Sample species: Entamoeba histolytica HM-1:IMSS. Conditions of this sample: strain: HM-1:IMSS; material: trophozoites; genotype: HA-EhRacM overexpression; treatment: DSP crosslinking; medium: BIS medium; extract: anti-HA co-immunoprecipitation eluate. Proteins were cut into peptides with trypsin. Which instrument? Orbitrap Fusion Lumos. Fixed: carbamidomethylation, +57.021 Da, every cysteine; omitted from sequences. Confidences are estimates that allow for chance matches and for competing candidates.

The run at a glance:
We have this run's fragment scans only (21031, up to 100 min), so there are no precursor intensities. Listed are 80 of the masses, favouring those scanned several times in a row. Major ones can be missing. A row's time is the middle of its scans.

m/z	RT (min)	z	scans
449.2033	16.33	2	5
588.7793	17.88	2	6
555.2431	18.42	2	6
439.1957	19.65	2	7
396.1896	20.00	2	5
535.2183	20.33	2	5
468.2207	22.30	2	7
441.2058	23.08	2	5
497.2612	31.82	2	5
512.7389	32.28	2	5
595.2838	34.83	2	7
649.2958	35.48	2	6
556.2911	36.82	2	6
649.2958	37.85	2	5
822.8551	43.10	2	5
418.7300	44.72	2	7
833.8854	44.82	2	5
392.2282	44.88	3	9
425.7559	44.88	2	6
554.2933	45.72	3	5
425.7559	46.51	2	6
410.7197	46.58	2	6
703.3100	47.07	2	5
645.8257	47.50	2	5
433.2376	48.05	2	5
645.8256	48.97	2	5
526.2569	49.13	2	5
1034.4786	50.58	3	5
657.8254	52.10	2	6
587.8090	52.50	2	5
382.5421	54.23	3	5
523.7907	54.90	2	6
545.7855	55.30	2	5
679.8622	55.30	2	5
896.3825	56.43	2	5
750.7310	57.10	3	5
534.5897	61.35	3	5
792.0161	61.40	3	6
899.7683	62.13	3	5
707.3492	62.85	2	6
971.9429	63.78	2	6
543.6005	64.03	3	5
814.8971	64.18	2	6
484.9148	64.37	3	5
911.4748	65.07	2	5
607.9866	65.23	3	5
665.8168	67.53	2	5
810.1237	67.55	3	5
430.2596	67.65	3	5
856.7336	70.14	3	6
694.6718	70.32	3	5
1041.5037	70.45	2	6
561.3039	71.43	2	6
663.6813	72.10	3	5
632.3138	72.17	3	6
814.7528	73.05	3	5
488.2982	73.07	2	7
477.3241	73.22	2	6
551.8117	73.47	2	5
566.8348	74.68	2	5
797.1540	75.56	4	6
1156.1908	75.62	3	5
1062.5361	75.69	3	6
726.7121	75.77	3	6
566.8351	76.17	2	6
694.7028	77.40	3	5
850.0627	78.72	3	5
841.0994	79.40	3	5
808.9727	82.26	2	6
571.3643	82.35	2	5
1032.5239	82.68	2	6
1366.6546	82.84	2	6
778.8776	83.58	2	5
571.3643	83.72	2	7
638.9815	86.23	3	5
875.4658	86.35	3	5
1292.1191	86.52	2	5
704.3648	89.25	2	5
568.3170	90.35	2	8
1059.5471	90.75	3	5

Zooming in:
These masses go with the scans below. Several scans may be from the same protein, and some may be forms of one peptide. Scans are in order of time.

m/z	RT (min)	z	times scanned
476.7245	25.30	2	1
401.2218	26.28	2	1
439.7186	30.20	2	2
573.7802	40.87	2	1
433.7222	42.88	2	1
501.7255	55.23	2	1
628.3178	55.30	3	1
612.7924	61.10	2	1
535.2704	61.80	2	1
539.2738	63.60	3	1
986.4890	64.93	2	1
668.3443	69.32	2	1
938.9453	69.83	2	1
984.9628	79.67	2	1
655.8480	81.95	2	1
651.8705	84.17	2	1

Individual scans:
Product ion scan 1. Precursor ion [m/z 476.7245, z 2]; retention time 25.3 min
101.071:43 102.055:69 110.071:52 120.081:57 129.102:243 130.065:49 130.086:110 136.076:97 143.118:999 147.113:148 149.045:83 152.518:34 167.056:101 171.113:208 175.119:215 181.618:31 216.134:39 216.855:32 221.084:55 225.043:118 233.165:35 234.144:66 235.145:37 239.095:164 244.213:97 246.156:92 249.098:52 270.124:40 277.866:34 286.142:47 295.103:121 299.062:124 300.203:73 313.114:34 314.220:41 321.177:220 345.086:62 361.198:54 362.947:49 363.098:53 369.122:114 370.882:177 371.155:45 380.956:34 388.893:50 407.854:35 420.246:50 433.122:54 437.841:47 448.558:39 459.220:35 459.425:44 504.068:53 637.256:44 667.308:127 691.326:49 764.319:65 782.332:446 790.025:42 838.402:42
Hits:
1. GIDSCVSSK (very strong)
Protein: Ras guanine nucleotide exchange factor, putative (EHI_070760, C4M5T3)
Explained peaks:
129.10  y(1)-H2O
130.09  y(1)-NH3
143.12  a(2)
147.11  y(1)
171.11  b(2)
216.13  y(2)-H2O
234.14  y(2)
286.14  b(3)
321.18  y(3)
345.09  int(DSC-H2O)
363.10  int(DSC)
420.25  y(4)
667.31  y(6)
764.32  y(7)-H2O
782.33  y(7)

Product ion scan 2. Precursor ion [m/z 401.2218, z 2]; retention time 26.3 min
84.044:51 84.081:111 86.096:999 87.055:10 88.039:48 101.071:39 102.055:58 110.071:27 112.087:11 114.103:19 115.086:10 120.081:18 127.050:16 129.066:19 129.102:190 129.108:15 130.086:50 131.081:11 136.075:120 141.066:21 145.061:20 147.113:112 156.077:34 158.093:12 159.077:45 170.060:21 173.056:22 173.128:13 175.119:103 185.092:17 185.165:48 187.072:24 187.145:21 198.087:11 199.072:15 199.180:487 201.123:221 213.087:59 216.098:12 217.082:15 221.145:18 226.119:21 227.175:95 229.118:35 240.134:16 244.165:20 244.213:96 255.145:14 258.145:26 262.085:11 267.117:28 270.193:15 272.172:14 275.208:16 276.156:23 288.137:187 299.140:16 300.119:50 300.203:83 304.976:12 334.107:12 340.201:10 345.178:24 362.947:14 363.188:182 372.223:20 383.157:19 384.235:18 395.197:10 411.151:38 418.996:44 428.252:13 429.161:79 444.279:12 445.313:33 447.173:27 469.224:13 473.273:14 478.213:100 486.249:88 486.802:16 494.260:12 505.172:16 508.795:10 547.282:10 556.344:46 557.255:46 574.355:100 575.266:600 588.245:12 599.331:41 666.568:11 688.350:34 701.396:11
Hits:
1. ILPDSEK (very strong)
Protein: Ras guanine nucleotide exchange factor, putative (EHI_070760, C4M5T3)
Explained peaks:
84.04  immonium E-H2O
84.08  immonium K-NH3
86.10  immonium L/I
88.04  immonium D
102.06  immonium E
129.10  y(1)-H2O
130.09  y(1)-NH3
147.11  y(1)
185.09  int(PD-CO)
199.07  int(SE-H2O)
199.18  a(2)
213.09  int(PD)
217.08  int(SE)
227.18  b(2)
258.15  y(2)-H2O
276.16  y(2)
288.14  y(5)++
300.12  int(PDS)
345.18  y(3)-H2O
363.19  y(3)
429.16  int(PDSE)
478.21  y(4)
557.26  y(5)-H2O
575.27  y(5)
688.35  y(6)

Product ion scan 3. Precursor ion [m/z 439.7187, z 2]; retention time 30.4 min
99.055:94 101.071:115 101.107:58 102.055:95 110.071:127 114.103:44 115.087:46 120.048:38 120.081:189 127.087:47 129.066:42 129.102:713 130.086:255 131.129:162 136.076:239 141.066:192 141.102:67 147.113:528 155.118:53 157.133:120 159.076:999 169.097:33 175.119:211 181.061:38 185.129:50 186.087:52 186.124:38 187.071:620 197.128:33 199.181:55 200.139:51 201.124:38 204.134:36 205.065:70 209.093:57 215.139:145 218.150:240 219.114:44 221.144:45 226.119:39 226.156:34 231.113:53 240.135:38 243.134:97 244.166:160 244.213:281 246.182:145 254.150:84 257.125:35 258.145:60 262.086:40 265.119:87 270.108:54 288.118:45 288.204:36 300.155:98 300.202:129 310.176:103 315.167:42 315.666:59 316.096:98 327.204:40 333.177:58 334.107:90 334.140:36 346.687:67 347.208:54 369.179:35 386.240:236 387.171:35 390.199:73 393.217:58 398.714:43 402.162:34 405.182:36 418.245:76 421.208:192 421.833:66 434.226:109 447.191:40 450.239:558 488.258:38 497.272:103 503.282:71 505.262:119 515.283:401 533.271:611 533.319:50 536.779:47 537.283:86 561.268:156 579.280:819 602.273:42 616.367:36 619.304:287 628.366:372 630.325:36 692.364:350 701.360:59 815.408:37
Hits:
1. DALEGM(ox)VK (very strong)
Protein: Ras guanine nucleotide exchange factor, putative (EHI_070760, C4M5T3)
Explained peaks:
101.11  immonium K
102.06  immonium E
129.10  y(1)-H2O
130.09  y(1)-NH3
147.11  y(1)
159.08  a(2)
187.07  b(2)
246.18  y(2)
300.16  b(3)
316.10  int(EGM(ox)-H2O)
334.11  int(EGM(ox))
346.69  y(6)++
386.24  y(4)-CH4SO
393.22  y(3)
447.19  int(LEGM(ox))
450.24  y(4)
515.28  y(5)-CH4SO
561.27  y(5)-H2O
579.28  y(5)
628.37  y(6)-CH4SO
692.36  y(6)
Likely interfering peptide: KAFADPANATDAK, charge 3, m/z 440.56; its peaks: b(2) 200.14, y(2) 218.15, y(3) 333.18, b(3) 347.21, b(4) 418.25, y(4) 434.23, y(5) 505.26, b(5) 533.27, y(6) 619.30, b(6) 630.33, b(7) 701.36, b(8) 815.41

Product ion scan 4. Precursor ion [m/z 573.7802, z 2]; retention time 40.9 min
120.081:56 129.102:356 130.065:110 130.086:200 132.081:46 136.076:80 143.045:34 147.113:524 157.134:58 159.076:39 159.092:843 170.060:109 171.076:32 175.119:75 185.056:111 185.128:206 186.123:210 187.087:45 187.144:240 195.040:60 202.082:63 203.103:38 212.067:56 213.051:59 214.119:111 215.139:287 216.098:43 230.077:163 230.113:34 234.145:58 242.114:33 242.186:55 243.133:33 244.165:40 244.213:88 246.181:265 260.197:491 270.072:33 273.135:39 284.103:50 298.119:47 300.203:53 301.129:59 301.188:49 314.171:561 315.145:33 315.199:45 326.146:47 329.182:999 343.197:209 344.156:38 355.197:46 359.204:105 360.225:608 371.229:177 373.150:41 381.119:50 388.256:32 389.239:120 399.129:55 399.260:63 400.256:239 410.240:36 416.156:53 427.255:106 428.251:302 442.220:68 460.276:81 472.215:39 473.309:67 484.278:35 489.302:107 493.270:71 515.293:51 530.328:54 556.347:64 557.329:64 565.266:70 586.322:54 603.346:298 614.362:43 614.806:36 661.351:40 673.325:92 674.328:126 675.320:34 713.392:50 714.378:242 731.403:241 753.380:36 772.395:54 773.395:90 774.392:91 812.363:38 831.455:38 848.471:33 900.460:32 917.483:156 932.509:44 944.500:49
Hits:
1. DNWQNTQLK (very strong)
Protein: Ras guanine nucleotide exchange factor, putative (EHI_070760, C4M5T3)
Explained peaks:
129.10  y(1)-H2O
130.09  y(1)-NH3
147.11  y(1)
159.09  immonium W
202.08  a(2)
212.07  b(2)-H2O
213.05  b(2)-NH3
230.08  b(2)
242.19  y(2)-H2O
260.20  y(2)
326.15  int(QNT-H2O)
343.20  int(TQL)
344.16  int(QNT)
371.23  y(3)-NH3
388.26  y(3)
399.13  b(3)-NH3
416.16  b(3)
472.22  int(QNTQ)
489.30  y(4)
565.27  prec-NH3++
586.32  y(5)-NH3
603.35  y(5)
713.39  y(6)-H2O
714.38  y(6)-NH3
731.40  y(6)
900.46  y(7)-NH3
917.48  y(7)

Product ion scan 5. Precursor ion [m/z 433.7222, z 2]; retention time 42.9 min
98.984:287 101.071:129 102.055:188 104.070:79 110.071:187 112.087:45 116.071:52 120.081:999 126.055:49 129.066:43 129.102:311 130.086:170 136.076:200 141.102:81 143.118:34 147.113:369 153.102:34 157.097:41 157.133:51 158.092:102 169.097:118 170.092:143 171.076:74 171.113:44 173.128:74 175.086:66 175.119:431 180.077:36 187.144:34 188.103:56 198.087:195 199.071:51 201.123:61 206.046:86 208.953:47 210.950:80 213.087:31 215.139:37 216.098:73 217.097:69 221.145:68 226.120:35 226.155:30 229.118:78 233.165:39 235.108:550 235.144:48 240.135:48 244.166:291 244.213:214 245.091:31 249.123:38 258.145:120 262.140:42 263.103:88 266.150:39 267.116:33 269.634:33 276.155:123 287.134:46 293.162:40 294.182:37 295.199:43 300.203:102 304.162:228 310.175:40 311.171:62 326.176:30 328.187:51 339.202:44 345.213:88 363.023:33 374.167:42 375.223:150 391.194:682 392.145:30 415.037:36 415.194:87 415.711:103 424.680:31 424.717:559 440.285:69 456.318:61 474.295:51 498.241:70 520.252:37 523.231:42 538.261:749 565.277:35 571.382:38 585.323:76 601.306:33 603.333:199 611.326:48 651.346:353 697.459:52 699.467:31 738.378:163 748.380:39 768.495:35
Hits:
1. QSLFSER (very strong)
Protein: Ras guanine nucleotide exchange factor, putative (EHI_070760, C4M5T3)
Explained peaks:
101.07  a(1)
102.06  immonium E
112.09  immonium R-NH3
120.08  immonium F
158.09  y(1)-NH3
173.13  int(SL-CO)
175.12  y(1)
188.10  a(2)
198.09  b(2)-H2O
199.07  b(2)-NH3
201.12  int(SL)
216.10  b(2)
217.10  int(FS-H2O)
235.11  int(FS)
269.63  y(4)++
287.13  y(2)-NH3
304.16  y(2)
311.17  b(3)-H2O
326.18  y(5)++
374.17  y(3)-NH3
391.19  y(3)
424.72  prec-H2O++
520.25  y(4)-H2O
538.26  y(4)
651.35  y(5)
738.38  y(6)

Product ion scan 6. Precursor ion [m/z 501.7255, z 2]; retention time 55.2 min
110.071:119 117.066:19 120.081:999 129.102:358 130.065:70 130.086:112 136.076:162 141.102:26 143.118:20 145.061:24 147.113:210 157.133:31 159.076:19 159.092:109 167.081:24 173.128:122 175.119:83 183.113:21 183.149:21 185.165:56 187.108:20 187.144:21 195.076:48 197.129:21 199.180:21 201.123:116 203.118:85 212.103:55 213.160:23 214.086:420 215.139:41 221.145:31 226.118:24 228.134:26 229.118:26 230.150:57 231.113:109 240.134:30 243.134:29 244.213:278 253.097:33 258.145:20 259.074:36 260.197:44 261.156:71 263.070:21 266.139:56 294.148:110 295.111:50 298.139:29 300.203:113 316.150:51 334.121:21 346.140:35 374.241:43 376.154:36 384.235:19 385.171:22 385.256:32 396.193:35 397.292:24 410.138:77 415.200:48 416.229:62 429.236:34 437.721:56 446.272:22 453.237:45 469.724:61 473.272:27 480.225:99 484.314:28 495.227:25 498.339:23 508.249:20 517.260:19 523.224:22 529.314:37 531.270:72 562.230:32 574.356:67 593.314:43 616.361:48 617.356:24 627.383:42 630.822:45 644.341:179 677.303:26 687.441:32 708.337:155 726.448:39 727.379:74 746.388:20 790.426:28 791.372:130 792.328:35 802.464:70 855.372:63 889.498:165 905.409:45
Hits:
1. FM(ox)DIWM(ox)K (very strong)
Protein: Ras guanine nucleotide exchange factor, putative (EHI_070760, C4M5T3)
Explained peaks:
120.08  immonium F
129.10  y(1)-H2O
130.09  y(1)-NH3
147.11  y(1)
159.09  immonium W
230.15  y(2)-CH4SO
231.11  b(2)-CH4SO
294.15  y(2)
295.11  b(2)
346.14  b(3)-CH4SO
376.15  int(M(ox)DI)
410.14  b(3)
415.20  int(DIW)
416.23  y(3)-CH4SO
469.72  prec-CH4SO++
480.23  y(3)
495.23  a(4)
523.22  b(4)
529.31  y(4)-CH4SO
562.23  int(M(ox)DIW)
593.31  y(4)
644.34  y(5)-CH4SO
708.34  y(5)
791.37  y(6)-CH4SO
855.37  y(6)

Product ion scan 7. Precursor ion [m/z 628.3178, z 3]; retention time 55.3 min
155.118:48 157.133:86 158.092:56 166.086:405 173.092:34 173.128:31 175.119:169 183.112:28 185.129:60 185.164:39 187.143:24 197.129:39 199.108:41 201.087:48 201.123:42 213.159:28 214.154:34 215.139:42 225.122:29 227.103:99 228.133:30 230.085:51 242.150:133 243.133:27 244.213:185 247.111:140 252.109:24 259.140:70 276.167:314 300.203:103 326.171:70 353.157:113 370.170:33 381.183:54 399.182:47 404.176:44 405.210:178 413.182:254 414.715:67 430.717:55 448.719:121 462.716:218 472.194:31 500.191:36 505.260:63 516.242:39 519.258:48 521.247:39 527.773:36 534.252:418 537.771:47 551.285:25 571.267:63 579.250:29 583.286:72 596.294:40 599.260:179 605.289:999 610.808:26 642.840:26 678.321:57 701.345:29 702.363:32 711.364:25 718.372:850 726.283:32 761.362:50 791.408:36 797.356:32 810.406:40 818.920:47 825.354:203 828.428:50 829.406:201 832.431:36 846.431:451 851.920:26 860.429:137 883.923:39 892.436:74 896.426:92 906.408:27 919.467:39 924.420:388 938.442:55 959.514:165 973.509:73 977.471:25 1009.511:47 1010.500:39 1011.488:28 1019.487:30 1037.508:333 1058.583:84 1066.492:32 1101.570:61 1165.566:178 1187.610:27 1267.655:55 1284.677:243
Hits:
1. VM(ox)TNHPEVLQLAEETR (very strong)
Protein: Ras guanine nucleotide exchange factor, putative (EHI_070760, C4M5T3)
Explained peaks:
157.13  int(LA-CO)
158.09  y(1)-NH3
173.09  int(AE-CO)
175.12  y(1)
183.11  b(2)-CH4SO
185.13  int(LA)
185.16  int(VL-CO)
199.11  int(PE-CO)
201.09  int(AE)
213.16  int(VL)
214.15  int(LQ-CO)
227.10  int(PE)
242.15  int(LQ)
247.11  b(2)
252.11  int(NH)
259.14  y(2)-NH3
276.17  y(2)
326.17  int(PEV)
353.16  int(TNH)
404.18  b(7)-H2O++
405.21  y(3)
413.18  b(7)++
414.72  y(7)-H2O++
462.72  b(8)++
500.19  int(M(ox)TNH)
516.24  y(4)-H2O
519.26  b(9)++
534.25  y(4)
571.27  a(5)
583.29  b(10)++
599.26  b(5)
605.29  y(5)
642.84  y(11)++
701.35  y(6)-NH3
702.36  y(12)-H2O++
718.37  y(6)
761.36  b(7)-CH4SO
797.36  a(7)
810.41  y(14)-NH3++
818.92  y(14)++
825.35  b(7)
828.43  y(7)-H2O
829.41  y(7)-NH3
846.43  y(7)
860.43  b(8)-CH4SO
883.92  y(15)-NH3++
892.44  y(15)++
896.43  a(8)
906.41  b(8)-H2O
924.42  b(8)
959.51  y(8)
973.51  b(9)-CH4SO
1009.51  a(9)
1037.51  b(9)
1058.58  y(9)
1101.57  b(10)-CH4SO
1165.57  b(10)
1267.66  y(11)-NH3
1284.68  y(11)

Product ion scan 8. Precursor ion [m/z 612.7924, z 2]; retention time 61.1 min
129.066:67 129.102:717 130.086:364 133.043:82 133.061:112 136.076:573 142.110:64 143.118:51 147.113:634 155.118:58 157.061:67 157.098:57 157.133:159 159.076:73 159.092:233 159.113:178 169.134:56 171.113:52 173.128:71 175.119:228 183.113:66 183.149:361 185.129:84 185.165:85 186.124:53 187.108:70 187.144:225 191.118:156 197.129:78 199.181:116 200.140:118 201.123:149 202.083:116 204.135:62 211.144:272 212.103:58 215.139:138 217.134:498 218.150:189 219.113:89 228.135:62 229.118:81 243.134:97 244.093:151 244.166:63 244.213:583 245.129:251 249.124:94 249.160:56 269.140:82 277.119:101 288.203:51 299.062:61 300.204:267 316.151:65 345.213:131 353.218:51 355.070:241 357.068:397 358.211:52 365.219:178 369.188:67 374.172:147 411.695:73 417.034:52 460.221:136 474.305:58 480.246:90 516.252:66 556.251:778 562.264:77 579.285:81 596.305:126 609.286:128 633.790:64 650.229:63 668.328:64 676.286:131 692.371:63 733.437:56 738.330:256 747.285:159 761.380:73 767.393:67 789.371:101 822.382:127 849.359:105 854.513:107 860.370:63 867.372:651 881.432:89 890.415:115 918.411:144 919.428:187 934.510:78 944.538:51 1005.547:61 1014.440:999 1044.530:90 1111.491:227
Hits:
1. LPFEEEDFAK (very strong)
Protein: Ras guanine nucleotide exchange factor, putative (EHI_070760, C4M5T3)
Explained peaks:
129.10  y(1)-H2O
130.09  y(1)-NH3
147.11  y(1)
183.15  a(2)
200.14  y(2)-H2O
201.12  y(2)-NH3
211.14  b(2)
218.15  y(2)
358.21  b(3)
365.22  y(3)
374.17  int(PFE)
480.25  y(4)
556.25  y(9)++
609.29  y(5)
738.33  y(6)
747.29  int(PFEEED)
849.36  y(7)-H2O
860.37  b(7)
867.37  y(7)
1014.44  y(8)
1111.49  y(9)

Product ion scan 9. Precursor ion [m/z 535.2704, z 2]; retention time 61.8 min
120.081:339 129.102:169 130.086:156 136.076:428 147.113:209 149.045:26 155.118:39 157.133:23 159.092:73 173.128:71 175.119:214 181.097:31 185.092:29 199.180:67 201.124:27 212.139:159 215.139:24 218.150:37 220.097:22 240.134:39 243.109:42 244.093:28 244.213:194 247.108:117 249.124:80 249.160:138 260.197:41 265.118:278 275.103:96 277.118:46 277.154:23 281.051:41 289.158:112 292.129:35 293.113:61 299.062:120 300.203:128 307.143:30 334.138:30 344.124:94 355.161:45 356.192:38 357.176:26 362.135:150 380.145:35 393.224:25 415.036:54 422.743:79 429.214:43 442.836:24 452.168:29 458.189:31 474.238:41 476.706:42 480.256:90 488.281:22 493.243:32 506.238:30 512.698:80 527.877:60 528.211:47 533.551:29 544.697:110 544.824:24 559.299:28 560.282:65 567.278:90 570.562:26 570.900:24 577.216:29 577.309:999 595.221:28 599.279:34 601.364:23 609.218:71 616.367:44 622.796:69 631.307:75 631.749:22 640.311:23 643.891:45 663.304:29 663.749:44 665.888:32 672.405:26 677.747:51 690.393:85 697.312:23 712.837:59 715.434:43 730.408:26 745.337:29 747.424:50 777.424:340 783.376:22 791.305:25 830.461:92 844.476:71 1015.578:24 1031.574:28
Hits:
1. EYSLPSFAR (very strong)
Protein: Ras guanine nucleotide exchange factor, putative (EHI_070760, C4M5T3)
Explained peaks:
120.08  immonium F
136.08  immonium Y
173.13  int(SL-CO)
175.12  y(1)
185.09  int(PS)
201.12  int(SL)
265.12  a(2)
275.10  b(2)-H2O
289.16  y(5)++
293.11  b(2)
362.14  b(3)-H2O
380.15  b(3)
393.22  y(3)
480.26  y(4)
559.30  y(5)-H2O
560.28  y(5)-NH3
577.31  y(5)
690.39  y(6)
777.42  y(7)

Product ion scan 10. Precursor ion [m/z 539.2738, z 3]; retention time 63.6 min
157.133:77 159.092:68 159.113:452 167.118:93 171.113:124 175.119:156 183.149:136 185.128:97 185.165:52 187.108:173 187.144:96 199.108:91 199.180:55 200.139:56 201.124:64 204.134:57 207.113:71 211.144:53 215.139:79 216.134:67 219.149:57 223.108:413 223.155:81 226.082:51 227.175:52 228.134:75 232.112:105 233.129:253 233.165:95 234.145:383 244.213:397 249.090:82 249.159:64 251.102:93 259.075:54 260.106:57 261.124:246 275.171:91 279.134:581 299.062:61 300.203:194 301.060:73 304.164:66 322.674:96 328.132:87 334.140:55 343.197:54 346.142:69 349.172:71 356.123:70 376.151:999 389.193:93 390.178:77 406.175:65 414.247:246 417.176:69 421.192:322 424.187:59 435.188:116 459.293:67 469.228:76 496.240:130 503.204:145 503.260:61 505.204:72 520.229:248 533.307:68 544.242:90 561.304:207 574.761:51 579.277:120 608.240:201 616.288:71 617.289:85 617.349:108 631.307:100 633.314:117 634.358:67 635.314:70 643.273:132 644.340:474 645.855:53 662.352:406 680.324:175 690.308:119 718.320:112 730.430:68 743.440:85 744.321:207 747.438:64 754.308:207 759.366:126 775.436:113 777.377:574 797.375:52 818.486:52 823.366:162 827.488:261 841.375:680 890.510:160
Hits:
1. KVDAFTLPTM(ox)FDSK (very strong)
Protein: Ras guanine nucleotide exchange factor, putative (EHI_070760, C4M5T3)
Explained peaks:
199.11  b(4)-NH3++
211.14  b(2)-NH3
216.13  y(2)-H2O
234.15  y(2)
322.67  b(6)-H2O++
328.13  int(PTM(ox)-H2O)
334.14  int(DAF)
343.20  b(3)
346.14  int(PTM(ox))
349.17  y(3)
389.19  y(7)-CH4SO++
421.19  y(7)++
435.19  int(DAFT)
496.24  y(4)
533.31  a(5)
561.30  b(5)
579.28  y(5)-CH4SO
608.24  int(PTM(ox)FD)
634.36  a(6)
643.27  y(5)
644.34  b(6)-H2O
662.35  b(6)
680.32  y(6)-CH4SO
744.32  y(6)
747.44  a(7)
775.44  b(7)
777.38  y(7)-CH4SO
823.37  y(7)-H2O
841.38  y(7)

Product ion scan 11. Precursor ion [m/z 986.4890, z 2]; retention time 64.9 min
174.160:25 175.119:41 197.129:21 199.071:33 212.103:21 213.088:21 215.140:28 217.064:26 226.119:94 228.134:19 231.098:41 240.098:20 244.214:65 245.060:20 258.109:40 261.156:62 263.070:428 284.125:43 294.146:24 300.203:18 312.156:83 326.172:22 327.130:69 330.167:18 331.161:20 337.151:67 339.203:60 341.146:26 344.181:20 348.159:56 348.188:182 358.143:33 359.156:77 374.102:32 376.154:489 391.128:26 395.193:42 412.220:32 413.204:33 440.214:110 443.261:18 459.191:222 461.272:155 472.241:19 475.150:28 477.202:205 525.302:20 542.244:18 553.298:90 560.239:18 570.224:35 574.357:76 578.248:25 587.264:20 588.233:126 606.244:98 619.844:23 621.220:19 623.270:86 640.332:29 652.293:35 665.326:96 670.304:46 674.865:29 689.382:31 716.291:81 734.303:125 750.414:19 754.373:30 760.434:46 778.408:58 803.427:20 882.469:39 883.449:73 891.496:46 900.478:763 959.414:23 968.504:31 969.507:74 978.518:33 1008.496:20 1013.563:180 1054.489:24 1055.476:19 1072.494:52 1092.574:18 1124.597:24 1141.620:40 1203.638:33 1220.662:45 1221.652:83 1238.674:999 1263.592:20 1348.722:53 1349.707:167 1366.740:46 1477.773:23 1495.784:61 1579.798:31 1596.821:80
Hits:
1. M(ox)DLTEQPQLPNDILSNK (very strong)
Protein: Ras guanine nucleotide exchange factor, putative (EHI_070760, C4M5T3)
Explained peaks:
197.13  int(LT-H2O)
199.07  b(2)-CH4SO
212.10  int(PN)
213.09  int(TE-H2O)
215.14  int(LT)
226.12  int(QP)
231.10  int(TE)
240.10  int(EQ-H2O)
245.06  b(2)-H2O
258.11  int(EQ)
261.16  y(2)
263.07  b(2)
312.16  b(3)-CH4SO
326.17  int(LTE-H2O)
327.13  int(PND)
330.17  int(DLT)
331.16  y(3)-NH3
339.20  int(PQL)
341.15  int(TEQ-H2O)
344.18  int(LTE)
348.16  a(3)
348.19  y(3)
358.14  b(3)-H2O
359.16  int(TEQ)
376.15  b(3)
413.20  b(4)-CH4SO
440.21  int(LPND)
443.26  y(4)-H2O
459.19  b(4)-H2O
461.27  y(4)
472.24  int(LTEQ)
477.20  b(4)
542.24  b(5)-CH4SO
553.30  int(PNDIL)
574.36  y(5)
578.25  a(5)
588.23  b(5)-H2O
606.24  b(5)
619.84  y(11)++
640.33  int(PNDILS)
665.33  int(PQLPND)
670.30  b(6)-CH4SO
674.87  y(12)-H2O++
689.38  y(6)
716.29  b(6)-H2O
734.30  b(6)
803.43  y(7)
882.47  y(8)-H2O
883.45  y(8)-NH3
900.48  y(8)
959.41  b(8)
1008.50  b(9)-CH4SO
1013.56  y(9)
1054.49  b(9)-H2O
1055.48  b(9)-NH3
1072.49  b(9)
1124.60  y(10)-NH3
1141.62  y(10)
1220.66  y(11)-H2O
1221.65  y(11)-NH3
1238.67  y(11)
1348.72  y(12)-H2O
1349.71  y(12)-NH3
1366.74  y(12)
1477.77  y(13)-H2O
1495.78  y(13)
1579.80  y(14)-NH3
1596.82  y(14)

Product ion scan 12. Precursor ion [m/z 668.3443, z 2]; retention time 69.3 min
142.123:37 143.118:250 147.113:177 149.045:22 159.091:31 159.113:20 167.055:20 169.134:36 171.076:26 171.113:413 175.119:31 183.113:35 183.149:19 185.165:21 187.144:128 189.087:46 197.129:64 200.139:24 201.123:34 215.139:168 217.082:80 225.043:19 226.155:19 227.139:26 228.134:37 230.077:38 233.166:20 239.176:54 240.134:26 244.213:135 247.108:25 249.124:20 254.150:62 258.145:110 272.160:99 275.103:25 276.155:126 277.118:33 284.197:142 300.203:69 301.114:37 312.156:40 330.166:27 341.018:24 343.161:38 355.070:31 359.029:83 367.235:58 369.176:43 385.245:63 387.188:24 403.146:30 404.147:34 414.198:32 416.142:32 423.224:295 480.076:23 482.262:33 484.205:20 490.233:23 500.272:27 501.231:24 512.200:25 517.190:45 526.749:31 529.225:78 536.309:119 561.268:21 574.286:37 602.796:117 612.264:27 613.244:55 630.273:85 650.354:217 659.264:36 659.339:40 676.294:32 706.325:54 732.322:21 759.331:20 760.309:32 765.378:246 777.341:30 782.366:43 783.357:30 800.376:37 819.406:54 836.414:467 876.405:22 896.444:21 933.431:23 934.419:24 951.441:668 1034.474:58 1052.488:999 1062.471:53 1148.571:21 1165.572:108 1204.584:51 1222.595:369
Hits:
1. LGLTDADNLFEK (very strong)
Protein: Ras guanine nucleotide exchange factor, putative (EHI_070760, C4M5T3)
Explained peaks:
143.12  a(2)
147.11  y(1)
171.11  b(2)
187.14  int(LT-CO)
189.09  int(TD-CO)
197.13  int(LT-H2O)
200.14  int(NL-CO)
215.14  int(LT)
217.08  int(TD)
228.13  int(NL)
230.08  int(DN)
249.12  int(FE-CO)
254.15  int(GLT-H2O)
258.15  y(2)-H2O
272.16  int(GLT)
276.16  y(2)
277.12  int(FE)
284.20  b(3)
301.11  int(ADN)
312.16  int(LTD-H2O)
330.17  int(LTD)
343.16  int(DNL)
367.24  b(4)-H2O
385.25  b(4)
387.19  int(GLTD)
403.15  int(TDAD)
414.20  int(ADNL)
416.14  int(DADN)
423.22  y(3)
482.26  b(5)-H2O
490.23  int(DNLF)
500.27  b(5)
526.75  y(9)++
536.31  y(4)
574.29  y(10)-H2O++
602.80  y(11)-H2O++
650.35  y(5)
659.34  prec-H2O++
765.38  y(6)
782.37  b(8)-H2O
783.36  b(8)-NH3
800.38  b(8)
836.41  y(7)
896.44  b(9)-NH3
933.43  y(8)-H2O
934.42  y(8)-NH3
951.44  y(8)
1034.47  y(9)-H2O
1052.49  y(9)
1165.57  y(10)
1204.58  y(11)-H2O
1222.60  y(11)

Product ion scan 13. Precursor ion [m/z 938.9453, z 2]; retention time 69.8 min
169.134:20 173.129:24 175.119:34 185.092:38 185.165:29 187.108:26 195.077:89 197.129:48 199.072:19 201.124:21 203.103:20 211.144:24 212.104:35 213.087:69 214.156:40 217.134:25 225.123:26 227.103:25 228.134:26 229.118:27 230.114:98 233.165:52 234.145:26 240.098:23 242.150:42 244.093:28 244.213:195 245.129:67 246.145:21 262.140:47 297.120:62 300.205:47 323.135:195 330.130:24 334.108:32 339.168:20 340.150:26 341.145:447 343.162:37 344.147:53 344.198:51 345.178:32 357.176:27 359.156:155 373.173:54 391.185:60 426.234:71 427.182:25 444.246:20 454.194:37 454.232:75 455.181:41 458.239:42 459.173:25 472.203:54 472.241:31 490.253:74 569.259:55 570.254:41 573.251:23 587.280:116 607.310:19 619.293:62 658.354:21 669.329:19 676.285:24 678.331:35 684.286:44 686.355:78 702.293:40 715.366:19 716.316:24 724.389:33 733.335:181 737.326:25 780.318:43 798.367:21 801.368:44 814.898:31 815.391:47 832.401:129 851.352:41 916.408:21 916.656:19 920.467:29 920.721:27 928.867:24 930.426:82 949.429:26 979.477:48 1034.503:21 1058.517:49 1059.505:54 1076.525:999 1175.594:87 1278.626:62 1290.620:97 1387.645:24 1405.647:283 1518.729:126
Hits:
1. ETQIDDVPFVNEVEDK (very strong)
Protein: Ras guanine nucleotide exchange factor, putative (EHI_070760, C4M5T3)
Explained peaks:
169.13  int(VP-CO)
197.13  int(VP)
201.12  int(ID-CO)
203.10  a(2)
212.10  int(TQ-H2O)
213.09  b(2)-H2O
214.16  int(QI-CO)
217.13  int(PF-CO)
229.12  int(ID)
230.11  int(TQ)
242.15  int(QI)
244.09  int(NE)
245.13  int(PF)
262.14  y(2)
330.13  int(DDV)
341.15  b(3)-H2O
343.16  int(VNE)
344.15  int(IDD)
344.20  int(VPF)
357.18  int(QID)
359.16  b(3)
373.17  y(3)-H2O
391.19  y(3)
427.18  int(DDVP)
444.25  a(4)
454.23  b(4)-H2O
458.24  int(PFVN)
472.20  int(QIDD)
472.24  b(4)
490.25  y(4)
569.26  b(5)-H2O
587.28  int(PFVNE)
619.29  y(5)
684.29  b(6)-H2O
686.36  int(PFVNEV)
702.29  b(6)
716.32  y(6)-NH3
733.34  y(6)
801.37  b(7)
814.90  y(14)-H2O++
832.40  y(7)
930.43  prec-NH3++
979.48  y(8)
1058.52  y(9)-H2O
1059.51  y(9)-NH3
1076.53  y(9)
1175.59  y(10)
1290.62  y(11)
1387.65  b(12)
1405.65  y(12)
1518.73  y(13)

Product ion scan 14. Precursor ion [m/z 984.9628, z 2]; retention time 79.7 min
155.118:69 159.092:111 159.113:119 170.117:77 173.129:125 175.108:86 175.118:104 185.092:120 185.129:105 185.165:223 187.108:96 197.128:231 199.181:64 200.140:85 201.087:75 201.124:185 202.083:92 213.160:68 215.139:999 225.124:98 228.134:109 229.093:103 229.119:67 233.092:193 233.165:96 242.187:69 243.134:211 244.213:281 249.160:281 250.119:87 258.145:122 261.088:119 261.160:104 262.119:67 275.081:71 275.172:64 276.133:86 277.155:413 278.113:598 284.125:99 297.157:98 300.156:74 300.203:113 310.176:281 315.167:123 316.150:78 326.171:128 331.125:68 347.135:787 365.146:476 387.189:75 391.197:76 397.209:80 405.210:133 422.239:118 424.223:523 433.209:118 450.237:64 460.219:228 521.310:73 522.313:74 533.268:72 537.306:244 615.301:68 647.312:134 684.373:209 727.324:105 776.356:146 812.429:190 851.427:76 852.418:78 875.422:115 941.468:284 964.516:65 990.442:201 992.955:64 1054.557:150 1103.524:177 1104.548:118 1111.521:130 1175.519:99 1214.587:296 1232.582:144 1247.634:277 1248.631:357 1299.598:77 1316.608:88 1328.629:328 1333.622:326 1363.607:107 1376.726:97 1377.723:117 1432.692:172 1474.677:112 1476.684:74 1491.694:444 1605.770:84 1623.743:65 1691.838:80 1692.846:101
Hits:
1. YNSIYNCIEQFNLYK (very strong)
Protein: Ras guanine nucleotide exchange factor, putative (EHI_070760, C4M5T3)
Explained peaks:
250.12  a(2)
261.09  b(2)-NH3
278.11  b(2)
297.16  int(NSI-H2O)
310.18  y(2)
315.17  int(NSI)
347.14  b(3)-H2O
365.15  b(3)
391.20  int(IYN)
460.22  b(4)-H2O
537.31  y(4)
684.37  y(5)
812.43  y(6)
941.47  y(7)
1054.56  y(8)
1214.59  y(9)
1328.63  y(10)
1474.68  y(11)-NH3
1491.69  y(11)
Likely interfering peptide: EITTGSSDNHM(ox)VLNNISVEALDSIKPADISQDVFQK, charge 4, m/z 983.74; its peaks: b(2) 243.13, y(2) 275.17, y(3) 422.24, y(4) 521.31, y(7) 851.43, y(8) 964.52, y(11) 1247.63

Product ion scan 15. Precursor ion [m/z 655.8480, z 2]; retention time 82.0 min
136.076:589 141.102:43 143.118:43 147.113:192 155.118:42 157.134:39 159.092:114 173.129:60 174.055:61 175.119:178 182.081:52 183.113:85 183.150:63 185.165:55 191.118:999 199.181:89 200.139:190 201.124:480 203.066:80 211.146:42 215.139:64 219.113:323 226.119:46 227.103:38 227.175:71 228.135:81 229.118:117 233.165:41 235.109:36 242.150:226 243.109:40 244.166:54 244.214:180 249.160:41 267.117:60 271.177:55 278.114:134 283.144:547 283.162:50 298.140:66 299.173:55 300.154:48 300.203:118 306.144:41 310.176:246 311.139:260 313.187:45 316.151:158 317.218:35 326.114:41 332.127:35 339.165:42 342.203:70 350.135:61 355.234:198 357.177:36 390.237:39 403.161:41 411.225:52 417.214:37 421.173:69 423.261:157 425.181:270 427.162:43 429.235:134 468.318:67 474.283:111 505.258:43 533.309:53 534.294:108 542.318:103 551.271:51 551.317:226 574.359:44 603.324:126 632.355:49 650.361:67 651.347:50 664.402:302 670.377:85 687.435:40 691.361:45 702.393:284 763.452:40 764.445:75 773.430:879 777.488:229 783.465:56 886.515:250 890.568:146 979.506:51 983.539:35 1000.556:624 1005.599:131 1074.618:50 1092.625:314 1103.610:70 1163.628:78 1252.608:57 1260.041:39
Hits:
1. FYNIAVEWLR (very strong)
Protein: Ras guanine nucleotide exchange factor, putative (EHI_070760, C4M5T3)
Explained peaks:
136.08  immonium Y
159.09  immonium W
175.12  y(1)
271.18  y(2)-NH3
283.14  a(2)
299.17  int(NIA)
300.15  int(AVE)
311.14  b(2)
425.18  b(3)
474.28  y(3)
603.32  y(4)
702.39  y(5)
773.43  y(6)
886.52  y(7)
983.54  y(8)-NH3
1000.56  y(8)
1163.63  y(9)
Likely interfering peptide: AFSDLLIQIYK, charge 2, m/z 655.87; its peaks: y(1) 147.11, b(2) 219.11, b(3) 306.14, y(2) 310.18, b(4) 421.17, y(3) 423.26, y(4) 551.32, y(5) 664.40, y(6) 777.49, y(7) 890.57, y(8) 1005.60, y(9) 1092.63

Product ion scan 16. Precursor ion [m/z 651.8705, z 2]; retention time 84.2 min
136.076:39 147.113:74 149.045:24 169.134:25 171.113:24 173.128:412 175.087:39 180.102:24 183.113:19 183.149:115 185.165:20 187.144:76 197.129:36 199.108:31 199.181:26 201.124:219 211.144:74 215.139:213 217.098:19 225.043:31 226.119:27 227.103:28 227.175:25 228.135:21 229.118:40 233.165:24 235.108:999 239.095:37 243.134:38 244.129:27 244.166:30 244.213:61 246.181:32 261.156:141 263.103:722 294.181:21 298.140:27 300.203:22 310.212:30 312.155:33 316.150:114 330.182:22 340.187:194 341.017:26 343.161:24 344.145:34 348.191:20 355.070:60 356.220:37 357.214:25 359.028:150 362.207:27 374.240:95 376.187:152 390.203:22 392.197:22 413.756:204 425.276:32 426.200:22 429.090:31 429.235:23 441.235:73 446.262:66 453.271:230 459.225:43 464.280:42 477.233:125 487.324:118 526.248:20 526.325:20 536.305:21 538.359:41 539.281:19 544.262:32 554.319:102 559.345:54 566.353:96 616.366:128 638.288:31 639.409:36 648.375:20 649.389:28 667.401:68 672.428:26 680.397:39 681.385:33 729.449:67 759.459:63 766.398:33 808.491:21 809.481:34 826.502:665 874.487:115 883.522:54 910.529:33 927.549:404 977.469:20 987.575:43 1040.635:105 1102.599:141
Hits:
1. DFITPIELLNK (very strong)
Protein: Ras guanine nucleotide exchange factor, putative (EHI_070760, C4M5T3)
Explained peaks:
147.11  y(1)
171.11  int(TP-CO)
183.15  int(PI-CO)
187.14  int(IT-CO)
197.13  int(IT-H2O)
199.11  int(TP)
199.18  int(LL-CO)
211.14  int(PI)
215.14  int(IT)
227.18  int(LL)
228.14  int(LN)
235.11  a(2)
243.13  int(IE)
244.13  y(2)-NH3
261.16  y(2)
263.10  b(2)
340.19  int(PIE)
348.19  a(3)
356.22  y(6)-H2O++
357.21  y(3)-NH3
362.21  int(FIT)
374.24  y(3)
376.19  b(3)
413.76  y(7)++
425.28  int(ITPI)
441.24  int(TPIE)
453.27  int(PIEL)
459.23  b(4)-H2O
464.28  y(8)++
477.23  b(4)
487.32  y(4)
566.35  int(PIELL)
616.37  y(5)
680.40  int(PIELLN)
729.45  y(6)
808.49  y(7)-H2O
809.48  y(7)-NH3
826.50  y(7)
910.53  y(8)-NH3
927.55  y(8)
1040.64  y(9)

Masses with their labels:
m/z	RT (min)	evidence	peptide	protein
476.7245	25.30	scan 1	GIDSCVSSK	Ras guanine nucleotide exchange factor, putative (C4M5T3)
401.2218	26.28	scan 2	ILPDSEK	Ras guanine nucleotide exchange factor, putative (C4M5T3)
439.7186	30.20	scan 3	DALEGM(ox)VK	Ras guanine nucleotide exchange factor, putative (C4M5T3)
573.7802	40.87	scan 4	DNWQNTQLK	Ras guanine nucleotide exchange factor, putative (C4M5T3)
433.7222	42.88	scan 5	QSLFSER	Ras guanine nucleotide exchange factor, putative (C4M5T3)
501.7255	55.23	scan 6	FM(ox)DIWM(ox)K	Ras guanine nucleotide exchange factor, putative (C4M5T3)
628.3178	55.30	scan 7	VM(ox)TNHPEVLQLAEETR	Ras guanine nucleotide exchange factor, putative (C4M5T3)
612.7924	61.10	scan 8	LPFEEEDFAK	Ras guanine nucleotide exchange factor, putative (C4M5T3)
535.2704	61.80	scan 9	EYSLPSFAR	Ras guanine nucleotide exchange factor, putative (C4M5T3)
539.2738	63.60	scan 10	KVDAFTLPTM(ox)FDSK	Ras guanine nucleotide exchange factor, putative (C4M5T3)
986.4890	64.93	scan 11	M(ox)DLTEQPQLPNDILSNK	Ras guanine nucleotide exchange factor, putative (C4M5T3)
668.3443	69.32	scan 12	LGLTDADNLFEK	Ras guanine nucleotide exchange factor, putative (C4M5T3)
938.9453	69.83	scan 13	ETQIDDVPFVNEVEDK	Ras guanine nucleotide exchange factor, putative (C4M5T3)
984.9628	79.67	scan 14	YNSIYNCIEQFNLYK	Ras guanine nucleotide exchange factor, putative (C4M5T3)
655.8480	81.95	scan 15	FYNIAVEWLR	Ras guanine nucleotide exchange factor, putative (C4M5T3)
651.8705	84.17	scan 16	DFITPIELLNK	Ras guanine nucleotide exchange factor, putative (C4M5T3)

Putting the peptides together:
- Scans 1, 2, 3, 4, 5, 6, 7, 8, 9, 10, 11, 12, 13, 14, 15 and 16: 16 peptides of Ras guanine nucleotide exchange factor, putative (EHI_070760, C4M5T3). These scans cover residues 6-21, 28-43, 50-67, 137-166, 245-255, 336-352, 397-420, 432-438, 472-485, 494-502 and 537-551 of its 583 residues.